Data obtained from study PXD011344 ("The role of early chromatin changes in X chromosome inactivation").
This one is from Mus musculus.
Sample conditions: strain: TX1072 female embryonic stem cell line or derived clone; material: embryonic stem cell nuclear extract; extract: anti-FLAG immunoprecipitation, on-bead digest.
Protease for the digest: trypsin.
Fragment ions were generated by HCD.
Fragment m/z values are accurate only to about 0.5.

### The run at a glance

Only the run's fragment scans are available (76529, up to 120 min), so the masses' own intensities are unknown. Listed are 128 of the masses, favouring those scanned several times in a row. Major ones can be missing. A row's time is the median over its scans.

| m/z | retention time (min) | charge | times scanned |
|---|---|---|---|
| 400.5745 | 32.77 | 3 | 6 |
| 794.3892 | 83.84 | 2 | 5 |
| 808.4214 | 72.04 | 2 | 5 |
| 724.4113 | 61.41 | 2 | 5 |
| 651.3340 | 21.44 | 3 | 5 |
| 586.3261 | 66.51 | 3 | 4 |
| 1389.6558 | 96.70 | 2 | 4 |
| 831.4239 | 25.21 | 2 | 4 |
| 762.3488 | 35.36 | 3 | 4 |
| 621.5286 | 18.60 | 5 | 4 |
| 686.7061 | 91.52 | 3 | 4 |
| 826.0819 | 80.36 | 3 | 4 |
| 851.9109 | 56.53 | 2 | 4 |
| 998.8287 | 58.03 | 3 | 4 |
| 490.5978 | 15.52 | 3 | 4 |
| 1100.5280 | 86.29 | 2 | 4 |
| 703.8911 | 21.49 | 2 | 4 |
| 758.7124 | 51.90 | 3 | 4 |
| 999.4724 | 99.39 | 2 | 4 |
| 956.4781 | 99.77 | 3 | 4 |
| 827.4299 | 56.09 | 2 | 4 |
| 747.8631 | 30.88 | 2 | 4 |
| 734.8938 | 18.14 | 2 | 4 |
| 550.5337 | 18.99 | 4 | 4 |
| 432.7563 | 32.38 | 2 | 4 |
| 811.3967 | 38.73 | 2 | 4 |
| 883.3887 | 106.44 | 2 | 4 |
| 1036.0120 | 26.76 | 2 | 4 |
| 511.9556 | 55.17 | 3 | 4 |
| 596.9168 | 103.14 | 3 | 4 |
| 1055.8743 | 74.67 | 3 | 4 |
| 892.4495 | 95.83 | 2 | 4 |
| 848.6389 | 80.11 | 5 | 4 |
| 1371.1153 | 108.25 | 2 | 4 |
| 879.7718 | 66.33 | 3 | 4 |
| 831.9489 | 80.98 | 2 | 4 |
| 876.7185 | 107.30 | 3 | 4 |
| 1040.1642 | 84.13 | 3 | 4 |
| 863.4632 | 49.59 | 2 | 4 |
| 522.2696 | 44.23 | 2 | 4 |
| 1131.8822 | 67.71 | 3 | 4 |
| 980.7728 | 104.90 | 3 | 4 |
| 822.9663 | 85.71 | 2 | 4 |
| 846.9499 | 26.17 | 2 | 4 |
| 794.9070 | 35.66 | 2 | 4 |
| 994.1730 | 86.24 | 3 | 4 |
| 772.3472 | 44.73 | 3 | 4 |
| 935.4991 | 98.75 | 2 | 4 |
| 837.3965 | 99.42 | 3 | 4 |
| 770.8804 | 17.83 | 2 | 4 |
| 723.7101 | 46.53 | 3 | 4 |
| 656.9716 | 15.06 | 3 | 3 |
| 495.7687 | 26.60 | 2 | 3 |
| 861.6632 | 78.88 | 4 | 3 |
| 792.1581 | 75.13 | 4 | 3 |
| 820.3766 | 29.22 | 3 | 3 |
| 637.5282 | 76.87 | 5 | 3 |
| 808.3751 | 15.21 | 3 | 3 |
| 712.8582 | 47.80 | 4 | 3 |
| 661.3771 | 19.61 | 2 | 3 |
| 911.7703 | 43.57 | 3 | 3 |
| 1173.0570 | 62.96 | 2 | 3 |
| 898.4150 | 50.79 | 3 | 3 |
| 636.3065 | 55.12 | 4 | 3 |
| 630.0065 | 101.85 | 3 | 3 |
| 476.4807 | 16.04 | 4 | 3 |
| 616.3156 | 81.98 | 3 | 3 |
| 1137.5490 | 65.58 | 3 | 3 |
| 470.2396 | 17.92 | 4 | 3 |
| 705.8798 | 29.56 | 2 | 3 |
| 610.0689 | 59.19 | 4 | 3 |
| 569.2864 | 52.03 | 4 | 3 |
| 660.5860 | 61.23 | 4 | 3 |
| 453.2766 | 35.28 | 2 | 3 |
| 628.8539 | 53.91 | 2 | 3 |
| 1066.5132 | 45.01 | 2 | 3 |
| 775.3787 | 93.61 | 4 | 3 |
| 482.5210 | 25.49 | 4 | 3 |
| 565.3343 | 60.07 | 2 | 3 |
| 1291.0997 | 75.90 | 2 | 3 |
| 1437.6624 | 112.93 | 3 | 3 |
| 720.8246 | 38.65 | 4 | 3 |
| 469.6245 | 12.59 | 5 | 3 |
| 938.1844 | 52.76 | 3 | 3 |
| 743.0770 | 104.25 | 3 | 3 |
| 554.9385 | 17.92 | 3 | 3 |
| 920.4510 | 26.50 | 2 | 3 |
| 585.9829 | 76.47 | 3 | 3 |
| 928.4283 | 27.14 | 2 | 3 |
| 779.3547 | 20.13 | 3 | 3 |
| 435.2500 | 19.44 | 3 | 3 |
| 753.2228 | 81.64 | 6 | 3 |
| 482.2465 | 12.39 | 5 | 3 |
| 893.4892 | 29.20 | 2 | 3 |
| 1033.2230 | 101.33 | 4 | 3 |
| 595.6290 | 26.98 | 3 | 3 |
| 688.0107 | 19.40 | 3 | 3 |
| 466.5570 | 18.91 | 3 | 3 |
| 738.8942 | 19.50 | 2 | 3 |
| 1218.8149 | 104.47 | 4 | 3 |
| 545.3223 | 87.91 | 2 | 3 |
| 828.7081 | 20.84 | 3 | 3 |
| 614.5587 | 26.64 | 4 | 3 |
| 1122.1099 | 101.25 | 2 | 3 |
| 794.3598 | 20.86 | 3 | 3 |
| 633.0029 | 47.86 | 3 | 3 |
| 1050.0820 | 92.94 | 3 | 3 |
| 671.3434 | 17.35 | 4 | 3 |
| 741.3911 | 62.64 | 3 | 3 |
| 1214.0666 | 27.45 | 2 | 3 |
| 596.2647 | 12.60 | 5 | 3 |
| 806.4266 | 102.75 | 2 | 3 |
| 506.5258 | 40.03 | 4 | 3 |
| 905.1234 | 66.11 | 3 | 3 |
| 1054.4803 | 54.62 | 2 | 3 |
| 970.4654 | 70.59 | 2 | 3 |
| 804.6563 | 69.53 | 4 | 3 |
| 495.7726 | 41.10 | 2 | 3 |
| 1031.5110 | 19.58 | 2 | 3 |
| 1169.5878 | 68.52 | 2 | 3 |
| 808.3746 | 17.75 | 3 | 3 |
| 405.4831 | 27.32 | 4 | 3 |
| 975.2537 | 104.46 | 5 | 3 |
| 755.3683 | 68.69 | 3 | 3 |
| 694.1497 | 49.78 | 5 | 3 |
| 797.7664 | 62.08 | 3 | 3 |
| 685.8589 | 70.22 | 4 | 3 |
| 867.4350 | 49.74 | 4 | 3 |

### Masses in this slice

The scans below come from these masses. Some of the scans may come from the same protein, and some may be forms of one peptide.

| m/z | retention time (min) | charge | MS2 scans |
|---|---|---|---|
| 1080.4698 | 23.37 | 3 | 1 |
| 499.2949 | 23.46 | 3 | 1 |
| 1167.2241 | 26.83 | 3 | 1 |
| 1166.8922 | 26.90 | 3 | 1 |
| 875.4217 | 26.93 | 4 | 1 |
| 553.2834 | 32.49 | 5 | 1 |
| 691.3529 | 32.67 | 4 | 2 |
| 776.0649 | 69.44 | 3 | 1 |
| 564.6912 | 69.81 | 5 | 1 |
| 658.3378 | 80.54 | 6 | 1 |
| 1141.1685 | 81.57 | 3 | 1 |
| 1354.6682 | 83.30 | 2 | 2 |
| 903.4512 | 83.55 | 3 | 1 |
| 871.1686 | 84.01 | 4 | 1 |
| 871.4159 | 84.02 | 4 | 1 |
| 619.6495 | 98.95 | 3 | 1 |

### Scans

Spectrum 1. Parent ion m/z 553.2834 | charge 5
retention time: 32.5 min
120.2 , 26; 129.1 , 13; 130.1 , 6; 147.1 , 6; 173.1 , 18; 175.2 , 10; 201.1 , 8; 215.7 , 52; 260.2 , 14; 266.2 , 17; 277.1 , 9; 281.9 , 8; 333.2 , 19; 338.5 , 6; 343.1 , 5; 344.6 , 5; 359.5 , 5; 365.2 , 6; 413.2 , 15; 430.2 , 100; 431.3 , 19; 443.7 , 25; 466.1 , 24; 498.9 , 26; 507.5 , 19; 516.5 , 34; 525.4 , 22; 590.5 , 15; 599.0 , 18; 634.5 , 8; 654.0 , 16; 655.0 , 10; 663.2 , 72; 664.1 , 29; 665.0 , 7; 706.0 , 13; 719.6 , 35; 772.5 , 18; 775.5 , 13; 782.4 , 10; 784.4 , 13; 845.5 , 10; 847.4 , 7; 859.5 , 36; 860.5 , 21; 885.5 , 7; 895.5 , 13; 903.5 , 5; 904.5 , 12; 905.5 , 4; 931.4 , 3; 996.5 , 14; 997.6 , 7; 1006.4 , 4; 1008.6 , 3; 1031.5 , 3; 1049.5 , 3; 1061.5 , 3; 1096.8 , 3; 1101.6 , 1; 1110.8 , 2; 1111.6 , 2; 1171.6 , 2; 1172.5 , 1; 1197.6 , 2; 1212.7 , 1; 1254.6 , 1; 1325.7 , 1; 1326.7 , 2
Match: HKPGAVQETTFELGGDVHSGTALPASR - secure
Source protein: Afadin (Afdn, Q9QZQ1)
Fragment assignments: immonium F = 120.2, y1 = 175.2, y4++ = 215.7, b2 = 266.2, y3 = 333.2, y4-NH3 = 413.2, y4 = 430.2, y4 isotope = 431.3, y10++ = 498.9, b10++ = 525.4, b11++ = 599.0, y13++ = 634.5, y14-H2O++ = 654.0, y14++ = 663.2, y15++ = 719.6, y8 = 772.5, b8 = 847.4, y9 = 859.5, y9 isotope = 860.5, b9-NH3 = 931.4, y10 = 996.5, y10 isotope = 997.6, b10-H2O = 1031.5, b10 = 1049.5, b12 = 1325.7

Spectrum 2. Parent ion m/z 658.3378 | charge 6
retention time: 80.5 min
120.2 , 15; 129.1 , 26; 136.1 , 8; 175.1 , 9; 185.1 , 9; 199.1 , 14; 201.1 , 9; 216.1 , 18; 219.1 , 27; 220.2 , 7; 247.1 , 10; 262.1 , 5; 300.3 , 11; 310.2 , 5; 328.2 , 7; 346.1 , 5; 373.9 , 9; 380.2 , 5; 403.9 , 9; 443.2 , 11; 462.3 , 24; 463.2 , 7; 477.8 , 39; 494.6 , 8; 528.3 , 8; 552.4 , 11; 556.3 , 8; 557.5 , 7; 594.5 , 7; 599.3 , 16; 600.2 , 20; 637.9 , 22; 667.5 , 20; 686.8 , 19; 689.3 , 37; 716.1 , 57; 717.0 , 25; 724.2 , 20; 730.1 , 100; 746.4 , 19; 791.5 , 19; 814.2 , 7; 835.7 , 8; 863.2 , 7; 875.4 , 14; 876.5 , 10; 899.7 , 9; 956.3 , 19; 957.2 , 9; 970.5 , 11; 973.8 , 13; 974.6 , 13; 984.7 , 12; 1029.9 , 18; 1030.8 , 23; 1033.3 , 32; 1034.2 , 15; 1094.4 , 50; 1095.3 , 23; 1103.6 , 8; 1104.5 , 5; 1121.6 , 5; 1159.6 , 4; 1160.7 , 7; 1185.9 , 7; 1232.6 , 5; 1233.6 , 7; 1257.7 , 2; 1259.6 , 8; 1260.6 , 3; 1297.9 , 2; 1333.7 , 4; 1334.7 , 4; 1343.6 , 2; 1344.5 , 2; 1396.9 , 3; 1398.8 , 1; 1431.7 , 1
Match: KLADIIHHWNANRLDLFEISQPTEDLEFHGVMR - secure
Source protein: Afadin (Afdn, Q9QZQ1)
Fragment assignments: immonium F = 120.2, y1 = 175.1, y5++ = 300.3, y6++ = 373.9, y4 = 462.3, y4 isotope = 463.2, y9++ = 552.4, y5 = 599.3, b16+++ = 637.9, y11++ = 667.5, b17+++ = 686.8, y12++ = 716.1, b18+++ = 730.1, y6 = 746.4, b7 = 791.5, y7 = 875.4, y7 isotope = 876.5, b15++ = 899.7, b16++ = 956.3, y8-H2O = 970.5, b17++ = 1029.9, b18++ = 1094.4, y9 = 1103.6, y9 isotope = 1104.5, y10 = 1232.6, b22-H2O++ = 1297.9, y11 = 1333.7, y11 isotope = 1334.7

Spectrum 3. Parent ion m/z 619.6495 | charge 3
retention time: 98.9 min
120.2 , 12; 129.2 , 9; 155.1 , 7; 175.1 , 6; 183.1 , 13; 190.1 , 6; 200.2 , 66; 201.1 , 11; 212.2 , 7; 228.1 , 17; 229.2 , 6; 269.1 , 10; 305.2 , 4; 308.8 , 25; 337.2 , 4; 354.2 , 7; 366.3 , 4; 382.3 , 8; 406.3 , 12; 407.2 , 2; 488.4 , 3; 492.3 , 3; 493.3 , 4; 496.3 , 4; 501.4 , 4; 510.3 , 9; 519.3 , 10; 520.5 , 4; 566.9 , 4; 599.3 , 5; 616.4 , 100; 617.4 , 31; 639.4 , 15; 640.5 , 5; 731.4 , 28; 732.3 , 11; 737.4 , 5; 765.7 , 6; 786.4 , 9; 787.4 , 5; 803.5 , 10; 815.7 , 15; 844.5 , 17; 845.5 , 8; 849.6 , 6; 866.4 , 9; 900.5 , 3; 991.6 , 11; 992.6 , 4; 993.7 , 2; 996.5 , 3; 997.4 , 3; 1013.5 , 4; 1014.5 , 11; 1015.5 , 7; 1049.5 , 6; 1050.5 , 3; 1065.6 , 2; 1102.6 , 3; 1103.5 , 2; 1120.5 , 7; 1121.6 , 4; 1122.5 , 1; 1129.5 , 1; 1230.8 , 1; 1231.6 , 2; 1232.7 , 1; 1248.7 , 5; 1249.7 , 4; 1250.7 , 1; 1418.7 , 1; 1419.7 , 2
Match: NIPNGLQEFLDPLCQR - secure
Source protein: Afadin (Afdn, Q9QZQ1)
Fragment assignments: immonium F = 120.2, y1 = 175.1, a2 = 200.2, b2 = 228.1, y5++ = 308.8, y6++ = 366.3, y3 = 406.3, y3 isotope = 407.2, y4-H2O = 501.4, y4 = 519.3, y4 isotope = 520.5, y5-NH3 = 599.3, y5 = 616.4, y5 isotope = 617.4, y6 = 731.4, y6 isotope = 732.3, b7 = 737.4, y14++ = 815.7, y7 = 844.5, y7 isotope = 845.5, b8 = 866.4, y8 = 991.6, y8 isotope = 992.6, b9-NH3 = 996.5, b9 = 1013.5, y9-H2O = 1102.6, y9-H2O isotope = 1103.5, y9 = 1120.5, y9 isotope = 1121.6, y10-NH3 = 1231.6, y10-NH3 isotope = 1232.7, y10 = 1248.7, y10 isotope = 1249.7, y12 = 1418.7

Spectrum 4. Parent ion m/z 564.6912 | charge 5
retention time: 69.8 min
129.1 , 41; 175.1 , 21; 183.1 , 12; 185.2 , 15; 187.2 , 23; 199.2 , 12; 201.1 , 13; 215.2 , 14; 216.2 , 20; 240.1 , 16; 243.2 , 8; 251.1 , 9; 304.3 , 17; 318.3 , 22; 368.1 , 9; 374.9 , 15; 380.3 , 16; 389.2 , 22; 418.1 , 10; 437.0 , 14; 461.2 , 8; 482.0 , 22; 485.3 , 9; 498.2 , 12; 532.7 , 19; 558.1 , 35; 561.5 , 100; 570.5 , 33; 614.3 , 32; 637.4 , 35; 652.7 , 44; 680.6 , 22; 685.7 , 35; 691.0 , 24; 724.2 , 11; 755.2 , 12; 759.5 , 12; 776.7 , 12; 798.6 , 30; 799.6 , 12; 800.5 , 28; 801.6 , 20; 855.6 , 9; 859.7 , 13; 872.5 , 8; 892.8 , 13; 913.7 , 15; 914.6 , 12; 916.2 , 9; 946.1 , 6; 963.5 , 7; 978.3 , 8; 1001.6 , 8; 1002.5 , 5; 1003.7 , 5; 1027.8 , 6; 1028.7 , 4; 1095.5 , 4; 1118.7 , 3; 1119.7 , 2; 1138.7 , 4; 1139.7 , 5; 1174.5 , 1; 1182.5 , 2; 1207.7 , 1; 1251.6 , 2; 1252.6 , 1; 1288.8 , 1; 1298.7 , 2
Match: QQQMHIVDMLSKEIHELQNKVDR - secure
Source protein: Afadin (Afdn, Q9QZQ1)
Fragment assignments: b2++ = 129.1, y1 = 175.1, b2-NH3 = 240.1, b3-NH3 = 368.1, y6++ = 380.3, y3 = 389.2, y7++ = 437.0, y11+++ = 461.2, y13+++ = 532.7, y14+++ = 570.5, y15+++ or y5-NH3 = 614.3, y16+++ = 652.7, y17+++ = 685.7, y11++ = 691.0, y12++ = 755.2, y6 = 759.5, y13++ = 798.6, y7 = 872.5, b8-NH3 = 963.5, y16++ = 978.3, y8 = 1001.6, y8 isotope = 1002.5, y17++ = 1027.8, b18++ = 1095.5, y9 = 1138.7, y10 = 1251.6, y10 isotope = 1252.6

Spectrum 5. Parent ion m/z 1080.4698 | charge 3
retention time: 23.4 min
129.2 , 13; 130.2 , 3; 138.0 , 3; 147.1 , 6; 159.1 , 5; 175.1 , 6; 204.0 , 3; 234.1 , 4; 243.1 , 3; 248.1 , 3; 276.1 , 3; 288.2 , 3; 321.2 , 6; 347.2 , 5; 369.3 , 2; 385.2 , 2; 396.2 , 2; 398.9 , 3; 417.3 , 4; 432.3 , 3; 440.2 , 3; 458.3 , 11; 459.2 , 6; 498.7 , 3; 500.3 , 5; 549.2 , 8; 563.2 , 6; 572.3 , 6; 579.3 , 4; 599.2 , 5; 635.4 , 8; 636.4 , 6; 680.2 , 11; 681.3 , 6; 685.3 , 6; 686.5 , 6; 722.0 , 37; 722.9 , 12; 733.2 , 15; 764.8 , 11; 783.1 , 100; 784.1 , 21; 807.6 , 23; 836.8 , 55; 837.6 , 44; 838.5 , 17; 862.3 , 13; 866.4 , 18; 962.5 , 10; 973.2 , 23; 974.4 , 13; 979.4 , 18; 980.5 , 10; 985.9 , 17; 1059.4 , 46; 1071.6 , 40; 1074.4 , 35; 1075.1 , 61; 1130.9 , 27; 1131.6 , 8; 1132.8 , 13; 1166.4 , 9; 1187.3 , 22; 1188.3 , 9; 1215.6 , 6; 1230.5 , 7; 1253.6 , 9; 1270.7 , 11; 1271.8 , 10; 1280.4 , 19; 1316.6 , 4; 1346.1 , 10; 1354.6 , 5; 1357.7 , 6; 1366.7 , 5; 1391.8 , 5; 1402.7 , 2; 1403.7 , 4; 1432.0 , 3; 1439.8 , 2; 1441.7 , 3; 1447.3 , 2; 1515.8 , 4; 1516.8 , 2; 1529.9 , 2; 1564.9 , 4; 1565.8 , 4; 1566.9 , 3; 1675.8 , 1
Match: KCDSDMWINQ[Deamidated]SSSVESSTSSQEHLNHSSK - uncertain; alternatively KCDSDMWIN[Deamidated]QSSSVESSTSSQEHLNHSSK - outside chance; alternatively KCDSDMWINQSSSVESSTSSQEHLNHSSK with an M+1 precursor - outside chance
Source protein: Afadin (Afdn, Q9QZQ1)
Fragment assignments for the first candidate: y1-H2O = 129.2, y1 = 147.1, immonium W = 159.1, a2 = 204.0, y2 = 234.1, y3 = 321.2, b3 = 347.2, y4-H2O = 440.2, y4 = 458.3, b5 = 549.2, y5 = 572.3, b6 = 680.2, b6 isotope = 681.3, y6 = 685.3, y14++ = 764.8, b14-H2O++ = 783.1, b7 = 866.4, b8-NH3 = 962.5, b8 = 979.4, b8 isotope = 980.5, y20++ = 1074.4, y21++ = 1130.9, y10 = 1166.4, y11 = 1253.6, y23++ = 1280.4, y24++ = 1346.1, y12 = 1354.6, b25++ = 1391.8, y25++ = 1403.7, y13 = 1441.7, y26++ = 1447.3

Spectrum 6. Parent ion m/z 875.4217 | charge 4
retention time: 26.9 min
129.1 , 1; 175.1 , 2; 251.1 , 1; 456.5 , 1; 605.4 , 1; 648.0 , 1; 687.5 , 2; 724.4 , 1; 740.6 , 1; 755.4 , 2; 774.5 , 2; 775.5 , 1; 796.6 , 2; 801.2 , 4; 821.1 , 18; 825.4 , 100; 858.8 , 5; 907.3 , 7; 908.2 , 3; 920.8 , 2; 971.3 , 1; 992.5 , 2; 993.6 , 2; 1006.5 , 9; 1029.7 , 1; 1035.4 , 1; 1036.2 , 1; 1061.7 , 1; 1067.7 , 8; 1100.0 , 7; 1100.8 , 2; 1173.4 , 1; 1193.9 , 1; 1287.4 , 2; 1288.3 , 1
Match: MAPPQSQWPNYEEKPHVHTESNHSSIAIQR - probable
Source protein: Afadin (Afdn, Q9QZQ1)
Fragment assignments: y7 = 774.5, y7 isotope = 775.5, b21+++ = 825.4, y16++ = 907.3, y23+++ = 920.8, b9-NH3 = 1006.5, y19++ = 1100.0, y22++ = 1287.4

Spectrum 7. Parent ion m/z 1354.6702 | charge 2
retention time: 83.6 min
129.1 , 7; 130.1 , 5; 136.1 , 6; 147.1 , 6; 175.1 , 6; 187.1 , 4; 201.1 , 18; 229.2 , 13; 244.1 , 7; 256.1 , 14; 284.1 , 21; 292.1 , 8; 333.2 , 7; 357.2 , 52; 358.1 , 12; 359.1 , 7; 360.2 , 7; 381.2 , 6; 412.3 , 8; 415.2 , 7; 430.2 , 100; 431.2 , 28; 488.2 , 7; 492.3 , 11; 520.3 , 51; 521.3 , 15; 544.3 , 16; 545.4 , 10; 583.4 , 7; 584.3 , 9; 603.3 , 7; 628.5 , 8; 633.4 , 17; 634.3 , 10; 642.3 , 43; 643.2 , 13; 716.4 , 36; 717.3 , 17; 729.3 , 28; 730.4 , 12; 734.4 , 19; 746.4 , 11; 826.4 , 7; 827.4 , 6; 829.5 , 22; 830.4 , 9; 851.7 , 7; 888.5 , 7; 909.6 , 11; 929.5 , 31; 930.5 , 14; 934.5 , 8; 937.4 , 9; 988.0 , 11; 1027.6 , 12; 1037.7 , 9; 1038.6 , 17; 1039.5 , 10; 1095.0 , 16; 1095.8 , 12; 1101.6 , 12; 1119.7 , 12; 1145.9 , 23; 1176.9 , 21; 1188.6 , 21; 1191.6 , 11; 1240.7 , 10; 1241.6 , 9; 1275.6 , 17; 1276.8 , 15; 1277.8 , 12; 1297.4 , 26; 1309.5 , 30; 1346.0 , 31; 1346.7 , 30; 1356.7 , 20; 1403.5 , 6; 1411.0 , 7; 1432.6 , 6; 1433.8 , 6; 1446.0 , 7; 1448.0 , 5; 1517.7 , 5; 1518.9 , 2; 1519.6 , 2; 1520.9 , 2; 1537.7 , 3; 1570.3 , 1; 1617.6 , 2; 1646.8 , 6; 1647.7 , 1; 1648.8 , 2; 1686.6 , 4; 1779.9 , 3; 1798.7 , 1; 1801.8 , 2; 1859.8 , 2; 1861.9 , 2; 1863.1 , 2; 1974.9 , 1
Match: DLQYITISKEELSSGDSLSPDPWK - secure
Source protein: Afadin (Afdn, Q9QZQ1)
Fragment assignments: y1-H2O = 129.1, immonium Y = 136.1, y1 = 147.1, a2 = 201.1, b2 = 229.2, y2 = 333.2, b3 = 357.2, b3 isotope = 358.1, y3-H2O = 412.3, y3 = 430.2, y3 isotope = 431.2, a4 = 492.3, b4 = 520.3, b4 isotope = 521.3, b5 = 633.4, y5 = 642.3, y5 isotope = 643.2, b6-H2O = 716.4, y6 = 729.3, y6 isotope = 730.4, b6 = 734.4, b7-H2O = 829.5, y8 = 929.5, y8 isotope = 930.5, b8 = 934.5, y18++ = 988.0, y19++ = 1038.6, y20++ = 1095.0, y10 = 1101.6, y21++ = 1176.9, y11 = 1188.6, b10 = 1191.6, y22++ = 1240.7, y12 = 1275.6, y12 isotope = 1276.8, y23++ = 1297.4, parent-H2O++ = 1346.0, b12 = 1433.8, y14 = 1517.7, y14 isotope = 1518.9, b13 = 1520.9, b16 = 1779.9, y17 = 1861.9, y17 isotope = 1863.1

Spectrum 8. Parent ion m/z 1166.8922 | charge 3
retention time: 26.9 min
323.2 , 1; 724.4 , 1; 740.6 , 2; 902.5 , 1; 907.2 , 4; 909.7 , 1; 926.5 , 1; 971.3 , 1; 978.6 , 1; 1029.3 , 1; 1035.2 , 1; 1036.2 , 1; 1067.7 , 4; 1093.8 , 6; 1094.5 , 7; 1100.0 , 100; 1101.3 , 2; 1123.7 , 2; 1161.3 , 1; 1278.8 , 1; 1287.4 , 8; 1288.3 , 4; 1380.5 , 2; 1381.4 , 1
The same neutral mass as scan 6, at another charge and at about the same time. Shared peaks include that scan's y16++, y19++ and y22++.
Match: MAPPQSQWPNYEEKPHVHTESNHSSIAIQR - uncertain
Source protein: Afadin (Afdn, Q9QZQ1), if the peptide is right
Fragment assignments: y16++ = 907.2, b8 = 926.5, y27+++ = 1067.7, y10-H2O = 1094.5, y19++ = 1100.0, y22++ = 1287.4, y23++ = 1380.5

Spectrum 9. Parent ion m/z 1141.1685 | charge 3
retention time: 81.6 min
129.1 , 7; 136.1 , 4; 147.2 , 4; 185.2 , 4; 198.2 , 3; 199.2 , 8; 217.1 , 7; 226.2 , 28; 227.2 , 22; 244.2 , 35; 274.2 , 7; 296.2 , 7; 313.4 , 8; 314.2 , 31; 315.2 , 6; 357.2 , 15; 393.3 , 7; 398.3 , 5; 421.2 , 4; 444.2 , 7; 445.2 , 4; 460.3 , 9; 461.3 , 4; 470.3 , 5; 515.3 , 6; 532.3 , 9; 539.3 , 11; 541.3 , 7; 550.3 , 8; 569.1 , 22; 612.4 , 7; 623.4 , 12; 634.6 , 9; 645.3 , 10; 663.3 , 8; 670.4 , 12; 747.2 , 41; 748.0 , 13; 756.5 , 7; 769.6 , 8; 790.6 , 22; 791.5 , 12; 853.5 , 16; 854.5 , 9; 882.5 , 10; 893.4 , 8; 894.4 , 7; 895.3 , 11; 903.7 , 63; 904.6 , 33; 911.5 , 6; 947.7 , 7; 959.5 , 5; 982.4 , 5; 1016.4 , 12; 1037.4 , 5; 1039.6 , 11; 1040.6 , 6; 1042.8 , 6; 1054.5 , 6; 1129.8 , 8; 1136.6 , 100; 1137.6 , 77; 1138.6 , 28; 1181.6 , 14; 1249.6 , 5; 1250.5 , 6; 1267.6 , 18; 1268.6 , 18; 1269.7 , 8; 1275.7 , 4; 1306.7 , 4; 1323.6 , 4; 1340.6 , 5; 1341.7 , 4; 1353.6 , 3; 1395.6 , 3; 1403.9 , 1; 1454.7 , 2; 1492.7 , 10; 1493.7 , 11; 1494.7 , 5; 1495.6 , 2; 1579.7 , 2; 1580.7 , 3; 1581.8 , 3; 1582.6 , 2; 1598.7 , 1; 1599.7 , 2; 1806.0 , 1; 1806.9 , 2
Match: SEGFELYNNSAQNGSP[Oxidation]ESPQMPWTEYSEPK with an M+2 precursor - probable
Source protein: Afadin (Afdn, Q9QZQ1)
Fragment assignments: y1-H2O = 129.1, immonium Y = 136.1, y1 = 147.2, b2-H2O = 199.2, b2 = 217.1, y2-H2O = 226.2, y2 = 244.2, b3 = 274.2, b4 = 421.2, y4 = 460.3, y4 isotope = 461.3, b5-H2O = 532.3, b5 = 550.3, y9++ = 569.1, y5 = 623.4, y10++ = 634.6, b6-H2O = 645.3, b6 = 663.3, y12++ = 747.2, y13++ = 790.6, y7 = 853.5, y7 isotope = 854.5, y15++ = 911.5, b9-NH3 = 1037.4, y8 = 1039.6, b9 = 1054.5, y9 = 1136.6, y9 isotope = 1137.6, y10-H2O = 1249.6, y10-NH3 = 1250.5, y10 = 1267.6, y10 isotope = 1268.6, b12-NH3 = 1323.6, b12 = 1340.6, b12 isotope = 1341.7, y11 = 1395.6, b13 = 1454.7, y12 = 1492.7, b14-H2O = 1493.7, y13 = 1579.7, b15-H2O = 1580.7, b15-H2O isotope = 1581.8, b15 = 1598.7, b15 isotope = 1599.7

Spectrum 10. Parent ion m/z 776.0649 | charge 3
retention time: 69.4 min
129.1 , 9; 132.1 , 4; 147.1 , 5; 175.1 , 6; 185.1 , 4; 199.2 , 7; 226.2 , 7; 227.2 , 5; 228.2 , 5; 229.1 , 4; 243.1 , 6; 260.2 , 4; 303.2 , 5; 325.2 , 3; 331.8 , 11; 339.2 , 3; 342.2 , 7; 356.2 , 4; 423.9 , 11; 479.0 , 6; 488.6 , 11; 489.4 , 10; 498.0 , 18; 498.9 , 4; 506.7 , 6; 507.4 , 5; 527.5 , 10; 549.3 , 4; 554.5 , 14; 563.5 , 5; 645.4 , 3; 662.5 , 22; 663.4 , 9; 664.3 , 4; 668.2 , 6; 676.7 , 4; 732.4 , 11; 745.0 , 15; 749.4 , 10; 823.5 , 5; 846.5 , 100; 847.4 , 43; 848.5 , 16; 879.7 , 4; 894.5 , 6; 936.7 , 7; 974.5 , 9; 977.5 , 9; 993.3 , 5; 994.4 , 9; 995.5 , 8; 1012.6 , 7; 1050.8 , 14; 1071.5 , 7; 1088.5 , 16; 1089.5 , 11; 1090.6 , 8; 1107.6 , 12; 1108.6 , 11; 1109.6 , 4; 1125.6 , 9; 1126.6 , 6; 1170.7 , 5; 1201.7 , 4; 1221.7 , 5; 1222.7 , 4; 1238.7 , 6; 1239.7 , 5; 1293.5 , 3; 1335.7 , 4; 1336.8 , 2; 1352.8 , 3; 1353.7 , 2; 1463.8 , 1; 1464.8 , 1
Match: QGAIYHGLATLLNQPSPMMQR - secure
Source protein: Afadin (Afdn, Q9QZQ1)
Fragment assignments: b3++ = 129.1, y1 = 175.1, y2 = 303.2, y5++ = 331.8, a4 = 342.2, y7++ = 423.9, b10-H2O++ = 498.0, b10++ = 506.7, b11-H2O++ = 554.5, b11++ = 563.5, y5-NH3 = 645.4, y5 = 662.5, y5 isotope = 663.4, y6 = 749.4, b8-NH3 = 823.5, y7 = 846.5, y7 isotope = 847.4, b9-NH3 = 894.5, y8 = 974.5, b10-H2O = 994.4, y9 = 1088.5, y9 isotope = 1089.5, b11-H2O = 1107.6, b11 = 1125.6, b11 isotope = 1126.6, y10 = 1201.7, b12-NH3 = 1221.7, b12-NH3 isotope = 1222.7, b12 = 1238.7, b12 isotope = 1239.7, b13-NH3 = 1335.7, b13-NH3 isotope = 1336.8, b13 = 1352.8, b13 isotope = 1353.7, b14-NH3 = 1463.8, b14-NH3 isotope = 1464.8

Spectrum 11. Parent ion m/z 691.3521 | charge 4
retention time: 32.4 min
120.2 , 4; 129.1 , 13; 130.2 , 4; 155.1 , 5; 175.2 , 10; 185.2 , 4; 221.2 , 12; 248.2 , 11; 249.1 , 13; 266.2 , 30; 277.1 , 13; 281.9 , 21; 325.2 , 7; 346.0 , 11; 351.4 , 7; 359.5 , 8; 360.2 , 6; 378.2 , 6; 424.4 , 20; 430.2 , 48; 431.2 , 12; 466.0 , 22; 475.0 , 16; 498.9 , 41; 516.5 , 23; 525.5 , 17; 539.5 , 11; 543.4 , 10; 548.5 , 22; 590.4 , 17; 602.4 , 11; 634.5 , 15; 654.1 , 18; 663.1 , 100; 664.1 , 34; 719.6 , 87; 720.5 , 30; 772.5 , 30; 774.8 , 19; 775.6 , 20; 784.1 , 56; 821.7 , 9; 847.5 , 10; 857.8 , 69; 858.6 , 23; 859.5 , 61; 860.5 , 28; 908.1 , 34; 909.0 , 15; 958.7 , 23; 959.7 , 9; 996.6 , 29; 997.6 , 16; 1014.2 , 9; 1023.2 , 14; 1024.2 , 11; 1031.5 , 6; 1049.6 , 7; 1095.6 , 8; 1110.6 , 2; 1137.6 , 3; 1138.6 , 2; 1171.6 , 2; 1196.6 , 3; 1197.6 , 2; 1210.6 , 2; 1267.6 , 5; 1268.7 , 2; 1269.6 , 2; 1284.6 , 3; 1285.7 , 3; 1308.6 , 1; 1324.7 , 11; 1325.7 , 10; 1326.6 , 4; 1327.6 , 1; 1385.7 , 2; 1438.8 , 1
Same neutral mass as scan 1, in a different charge state and at about the same time. Recurring here: that scan's y4, y8, y9, y10, y10++, y13++, y14++ and y15++.
Match: HKPGAVQETTFELGGDVHSGTALPASR - secure
Source protein: Afadin (Afdn, Q9QZQ1)
Fragment assignments: immonium F = 120.2, y1 = 175.2, b2-H2O = 248.2, b2-NH3 = 249.1, b2 = 266.2, b8++ = 424.4, y4 = 430.2, y4 isotope = 431.2, b9++ = 475.0, y10++ = 498.9, b10++ = 525.5, y5 = 543.4, y11++ = 548.5, b6 = 590.4, y13++ = 634.5, y14++ = 663.1, y15++ = 719.6, y8 = 772.5, y16++ = 784.1, b8 = 847.5, y17++ = 857.8, y9 = 859.5, y9 isotope = 860.5, y18++ = 908.1, y19++ = 958.7, y10 = 996.6, y10 isotope = 997.6, y20-H2O++ = 1014.2, y20++ = 1023.2, b10-H2O = 1031.5, b10 = 1049.6, y11 = 1095.6, b11 = 1196.6, b11 isotope = 1197.6, y12 = 1210.6, y13 = 1267.6, y13 isotope = 1268.7, y14 = 1324.7, b13 = 1438.8

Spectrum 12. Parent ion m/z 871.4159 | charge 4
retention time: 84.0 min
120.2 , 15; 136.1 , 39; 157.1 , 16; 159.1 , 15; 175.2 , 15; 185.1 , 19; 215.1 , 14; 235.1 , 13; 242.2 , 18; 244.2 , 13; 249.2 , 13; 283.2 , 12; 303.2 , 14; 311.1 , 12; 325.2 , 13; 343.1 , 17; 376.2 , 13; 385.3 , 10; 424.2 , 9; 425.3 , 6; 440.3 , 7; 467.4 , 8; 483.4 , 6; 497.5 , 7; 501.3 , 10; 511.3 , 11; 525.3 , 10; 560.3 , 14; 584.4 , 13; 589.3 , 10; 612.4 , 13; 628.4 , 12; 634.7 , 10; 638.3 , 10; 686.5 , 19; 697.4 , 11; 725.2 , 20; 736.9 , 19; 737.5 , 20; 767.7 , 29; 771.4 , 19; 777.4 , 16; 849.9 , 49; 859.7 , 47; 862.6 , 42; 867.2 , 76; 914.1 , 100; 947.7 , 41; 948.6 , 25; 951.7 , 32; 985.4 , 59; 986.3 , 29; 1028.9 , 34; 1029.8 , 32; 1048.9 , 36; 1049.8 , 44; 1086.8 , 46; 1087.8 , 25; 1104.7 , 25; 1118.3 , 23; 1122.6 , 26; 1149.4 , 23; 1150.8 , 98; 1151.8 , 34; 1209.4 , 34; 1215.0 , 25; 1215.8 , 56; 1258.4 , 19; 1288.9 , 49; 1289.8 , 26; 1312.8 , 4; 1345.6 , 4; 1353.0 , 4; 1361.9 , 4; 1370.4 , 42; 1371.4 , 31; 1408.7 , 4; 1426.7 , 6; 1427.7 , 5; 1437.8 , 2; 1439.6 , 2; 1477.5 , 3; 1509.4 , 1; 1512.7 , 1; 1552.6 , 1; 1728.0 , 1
Match: SPGTWTIYFEGADYESHLMRENAELAQPLR with an M+1 precursor - outside chance; alternatively SPGTWTIYFEGADYESHLMREN[Deamidated]AELAQPLR - outside chance
Source protein: Afadin (Afdn, Q9QZQ1), if the peptide is right
Fragment assignments for the first candidate: immonium F = 120.2, immonium Y = 136.1, a2 or y1-H2O = 157.1, immonium W = 159.1, y1 = 175.2, b2 = 185.1, b3 = 242.2, b4-H2O = 325.2, b4 = 343.1, y3 = 385.3, a5 = 501.3, b5-H2O = 511.3, y5 = 584.4, y15+++ = 589.3, b6-H2O = 612.4, y17+++ = 686.5, y6 = 697.4, y20+++ = 767.7, b15++ or y22+++ = 859.7, b22+++ = 862.6, y23+++ = 914.1, y16++ = 947.7, y24+++ = 951.7, y25+++ = 985.4, y17++ = 1028.9, y18++ = 1086.8, y20++ = 1150.8, y21++ = 1215.0, y22++ = 1288.9, y23++ = 1370.4, y24++ = 1426.7, y25++ = 1477.5

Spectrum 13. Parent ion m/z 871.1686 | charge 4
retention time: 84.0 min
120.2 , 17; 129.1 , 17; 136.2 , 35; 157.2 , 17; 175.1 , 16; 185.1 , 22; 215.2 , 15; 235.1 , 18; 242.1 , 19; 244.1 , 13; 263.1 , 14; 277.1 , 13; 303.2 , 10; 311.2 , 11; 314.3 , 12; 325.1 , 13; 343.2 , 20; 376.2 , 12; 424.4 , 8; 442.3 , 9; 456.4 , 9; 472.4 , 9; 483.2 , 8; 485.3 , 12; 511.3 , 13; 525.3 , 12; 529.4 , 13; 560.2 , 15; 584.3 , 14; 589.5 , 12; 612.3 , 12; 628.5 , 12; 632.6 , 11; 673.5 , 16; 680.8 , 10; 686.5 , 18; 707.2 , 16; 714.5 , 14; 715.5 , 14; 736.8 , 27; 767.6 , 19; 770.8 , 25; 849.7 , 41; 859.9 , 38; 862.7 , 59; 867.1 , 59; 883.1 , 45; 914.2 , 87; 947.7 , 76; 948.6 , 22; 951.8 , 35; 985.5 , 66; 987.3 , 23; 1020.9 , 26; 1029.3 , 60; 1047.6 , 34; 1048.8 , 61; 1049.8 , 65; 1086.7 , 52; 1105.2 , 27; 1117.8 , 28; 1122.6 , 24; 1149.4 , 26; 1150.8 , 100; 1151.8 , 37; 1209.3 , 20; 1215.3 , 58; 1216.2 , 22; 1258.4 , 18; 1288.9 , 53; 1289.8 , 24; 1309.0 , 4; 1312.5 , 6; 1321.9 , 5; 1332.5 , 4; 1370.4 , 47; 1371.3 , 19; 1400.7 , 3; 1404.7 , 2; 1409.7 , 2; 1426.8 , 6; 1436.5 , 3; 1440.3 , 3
Match: SPGTWTIYFEGADYESHLMRENAELAQPLR - secure
Source protein: Afadin (Afdn, Q9QZQ1)
Fragment assignments: immonium F = 120.2, immonium Y = 136.2, a2 or y1-H2O = 157.2, y1 = 175.1, b2 = 185.1, b3 = 242.1, b4-H2O = 325.1, b4 = 343.2, b5-H2O = 511.3, b5 = 529.4, y5 = 584.3, b6-H2O = 612.3, y17+++ = 686.5, y12++ = 714.5, y20+++ = 767.6, b22+++ = 862.7, parent-H2O++++ = 867.1, y15++ = 883.1, y23+++ = 914.2, y16++ = 947.7, y24+++ = 951.8, y25+++ = 985.5, y17++ = 1029.3, y26+++ = 1047.6, y18++ = 1086.7, y20++ = 1150.8, y21++ = 1215.3, y22++ = 1288.9, y23++ = 1370.4, y12-H2O = 1409.7, y24++ = 1426.8

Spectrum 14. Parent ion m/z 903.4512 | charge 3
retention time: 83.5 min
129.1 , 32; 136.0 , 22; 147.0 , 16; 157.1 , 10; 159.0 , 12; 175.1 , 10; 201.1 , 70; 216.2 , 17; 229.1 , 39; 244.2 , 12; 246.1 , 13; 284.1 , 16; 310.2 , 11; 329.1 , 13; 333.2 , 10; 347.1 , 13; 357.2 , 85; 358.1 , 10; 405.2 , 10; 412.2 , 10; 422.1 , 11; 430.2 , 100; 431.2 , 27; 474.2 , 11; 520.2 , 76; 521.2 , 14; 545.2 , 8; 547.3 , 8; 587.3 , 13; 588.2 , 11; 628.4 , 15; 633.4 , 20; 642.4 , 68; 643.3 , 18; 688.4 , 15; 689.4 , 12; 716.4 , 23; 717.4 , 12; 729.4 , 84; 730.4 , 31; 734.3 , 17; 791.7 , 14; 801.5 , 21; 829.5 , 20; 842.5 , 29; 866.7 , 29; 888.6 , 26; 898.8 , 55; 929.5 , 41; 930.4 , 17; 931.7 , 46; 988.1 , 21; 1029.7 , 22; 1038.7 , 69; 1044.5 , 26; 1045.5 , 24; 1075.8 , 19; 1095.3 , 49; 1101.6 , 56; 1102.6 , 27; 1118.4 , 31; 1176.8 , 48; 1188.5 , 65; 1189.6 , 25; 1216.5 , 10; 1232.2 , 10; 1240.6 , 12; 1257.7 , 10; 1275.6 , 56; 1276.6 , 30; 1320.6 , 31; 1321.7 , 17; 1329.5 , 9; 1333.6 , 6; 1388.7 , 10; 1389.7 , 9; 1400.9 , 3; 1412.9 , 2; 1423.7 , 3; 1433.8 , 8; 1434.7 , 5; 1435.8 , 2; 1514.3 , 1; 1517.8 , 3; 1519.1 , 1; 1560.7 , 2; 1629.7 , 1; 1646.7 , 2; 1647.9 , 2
Same neutral mass as scan 7, in a different charge state and at about the same time. Shared peaks include that scan's y11, y12, y14, y18++, y19++, y20++, y21++ and y22++.
Match: DLQYITISKEELSSGDSLSPDPWK - secure
Source protein: Afadin (Afdn, Q9QZQ1)
Fragment assignments: y1-H2O = 129.1, immonium Y = 136.0, y1 = 147.0, immonium W = 159.0, a2 = 201.1, b2 = 229.1, a3 = 329.1, y2 = 333.2, b3 = 357.2, b3 isotope = 358.1, y3-H2O = 412.2, y3 = 430.2, y3 isotope = 431.2, b4 = 520.2, b4 isotope = 521.2, y4 = 545.2, b5 = 633.4, y5 = 642.4, y5 isotope = 643.3, b6-H2O = 716.4, y6 = 729.4, y6 isotope = 730.4, b6 = 734.3, b7-H2O = 829.5, y7 = 842.5, y8 = 929.5, y8 isotope = 930.4, y17++ = 931.7, y18++ = 988.1, y19-H2O++ = 1029.7, y19++ = 1038.7, y9 = 1044.5, y20++ = 1095.3, y10 = 1101.6, y10 isotope = 1102.6, y21++ = 1176.8, y11 = 1188.5, y11 isotope = 1189.6, y22++ = 1240.6, y12 = 1275.6, y12 isotope = 1276.6, b11 = 1320.6, b11 isotope = 1321.7, y13 = 1388.7, y13 isotope = 1389.7, b12 = 1433.8, b12 isotope = 1434.7, y14 = 1517.8, y15 = 1646.7

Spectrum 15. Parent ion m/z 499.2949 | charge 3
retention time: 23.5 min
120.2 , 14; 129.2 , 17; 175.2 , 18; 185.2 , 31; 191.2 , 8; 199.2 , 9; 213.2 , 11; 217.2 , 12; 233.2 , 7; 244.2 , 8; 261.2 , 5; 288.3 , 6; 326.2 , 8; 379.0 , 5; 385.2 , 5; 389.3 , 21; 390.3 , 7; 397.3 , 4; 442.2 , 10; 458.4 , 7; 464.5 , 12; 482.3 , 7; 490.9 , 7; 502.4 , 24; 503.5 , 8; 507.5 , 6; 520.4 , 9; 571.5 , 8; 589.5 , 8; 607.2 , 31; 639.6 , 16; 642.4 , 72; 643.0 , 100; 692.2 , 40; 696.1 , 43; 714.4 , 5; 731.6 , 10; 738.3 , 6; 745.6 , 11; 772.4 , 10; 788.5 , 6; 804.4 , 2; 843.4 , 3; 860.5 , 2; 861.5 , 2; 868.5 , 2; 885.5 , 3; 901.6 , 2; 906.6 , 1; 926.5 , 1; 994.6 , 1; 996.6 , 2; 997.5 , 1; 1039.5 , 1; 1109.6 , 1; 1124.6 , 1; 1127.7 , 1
Match: IVAAQQELLAQRR - secure
Source protein: IQ motif and Sec7 domain 1 (Iqsec1, A0A1D5RM83)
Fragment assignments: y1 = 175.2, a2 = 185.2, b2 = 213.2, y6++ = 379.0, y3-NH3 = 442.2, y8++ = 507.5, y9++ = 571.5, y10++ = 607.2, y11++ = 642.4, y12++ = 692.2, y7-NH3 = 868.5, y7 = 885.5, y8-NH3 = 996.6, y8-NH3 isotope = 997.5

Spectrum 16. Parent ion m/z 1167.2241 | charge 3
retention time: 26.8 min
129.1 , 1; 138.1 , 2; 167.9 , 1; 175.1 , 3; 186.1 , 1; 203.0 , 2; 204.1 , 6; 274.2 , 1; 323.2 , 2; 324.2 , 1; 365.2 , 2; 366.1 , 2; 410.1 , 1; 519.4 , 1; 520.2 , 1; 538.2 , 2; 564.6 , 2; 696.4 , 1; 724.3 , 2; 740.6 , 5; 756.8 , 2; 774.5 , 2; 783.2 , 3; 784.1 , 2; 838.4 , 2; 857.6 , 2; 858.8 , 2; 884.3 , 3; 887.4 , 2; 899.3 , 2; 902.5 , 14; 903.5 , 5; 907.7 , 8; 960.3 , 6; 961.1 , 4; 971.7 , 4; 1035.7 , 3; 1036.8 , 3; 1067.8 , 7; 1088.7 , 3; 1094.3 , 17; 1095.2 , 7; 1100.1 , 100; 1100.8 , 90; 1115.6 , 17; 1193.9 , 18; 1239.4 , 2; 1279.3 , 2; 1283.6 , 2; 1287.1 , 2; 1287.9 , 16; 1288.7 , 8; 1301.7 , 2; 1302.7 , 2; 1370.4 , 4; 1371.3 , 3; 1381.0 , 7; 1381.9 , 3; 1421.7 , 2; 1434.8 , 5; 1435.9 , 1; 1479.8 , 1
Match: MAPPQSQWPNYEEKPHVHTESN[Deamidated]HSSIAIQR - outside chance; alternatively MAPPQSQWPNYEEKPHVHTESNHSSIAIQR with an M+1 precursor - outside chance; alternatively MAPPQSQWPN[Deamidated]YEEKPHVHTESNHSSIAIQR - outside chance; alternatively MAPPQSQ[Deamidated]WPNYEEKPHVHTESNHSSIAIQR - outside chance
Source protein: Afadin (Afdn, Q9QZQ1), if the peptide is right
Fragment assignments for the first candidate: y16++ = 907.7, y17++ = 971.7, y27+++ = 1067.8, y28-H2O+++ or y28-NH3+++ = 1094.3, y28+++ = 1100.1, y19++ = 1100.8, b20++ = 1193.9, y21++ = 1239.4, y22++ = 1287.9, y23++ = 1381.0

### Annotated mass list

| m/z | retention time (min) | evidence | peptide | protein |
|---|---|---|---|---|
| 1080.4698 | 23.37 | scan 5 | KCDSDMWINQ[Deamidated]SSSVESSTSSQEHLNHSSK (modification uncertain) | Afdn |
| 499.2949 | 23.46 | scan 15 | IVAAQQELLAQRR | Iqsec1 |
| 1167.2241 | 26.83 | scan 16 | MAPPQSQWPNYEEKPHVHTESN[Deamidated]HSSIAIQR (only a guess) | Afdn, if the peptide is right |
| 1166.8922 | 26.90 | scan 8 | MAPPQSQWPNYEEKPHVHTESNHSSIAIQR (uncertain) | Afdn, if the peptide is right |
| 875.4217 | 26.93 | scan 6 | MAPPQSQWPNYEEKPHVHTESNHSSIAIQR | Afdn |
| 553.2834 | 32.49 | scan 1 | HKPGAVQETTFELGGDVHSGTALPASR | Afdn |
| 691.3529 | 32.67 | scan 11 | HKPGAVQETTFELGGDVHSGTALPASR | Afdn |
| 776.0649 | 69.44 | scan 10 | QGAIYHGLATLLNQPSPMMQR | Afdn |
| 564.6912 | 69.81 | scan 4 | QQQMHIVDMLSKEIHELQNKVDR | Afdn |
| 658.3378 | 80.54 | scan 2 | KLADIIHHWNANRLDLFEISQPTEDLEFHGVMR | Afdn |
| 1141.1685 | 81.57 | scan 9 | SEGFELYNNSAQNGSP[Oxidation]ESPQMPWTEYSEPK with an M+2 precursor | Afdn |
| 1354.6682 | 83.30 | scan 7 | DLQYITISKEELSSGDSLSPDPWK | Afdn |
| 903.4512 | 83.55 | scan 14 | DLQYITISKEELSSGDSLSPDPWK | Afdn |
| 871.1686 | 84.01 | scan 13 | SPGTWTIYFEGADYESHLMRENAELAQPLR | Afdn |
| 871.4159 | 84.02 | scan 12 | SPGTWTIYFEGADYESHLMRENAELAQPLR with an M+1 precursor (only a guess) | Afdn, if the peptide is right |
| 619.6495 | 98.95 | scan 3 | NIPNGLQEFLDPLCQR | Afdn |

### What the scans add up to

- Scans 1, 2, 3, 4, 5, 6, 7, 9, 10, 11, 13 and 14: 10 peptides of Afadin (Afdn, Q9QZQ1). These scans cover residues 12-44, 524-550, 947-962, 973-1002, 1092-1112, 1126-1155, 1242-1271, 1299-1327, 1492-1515 and 1525-1547 of its 1820 residues. Scans 8, 12 and 16 may belong here too.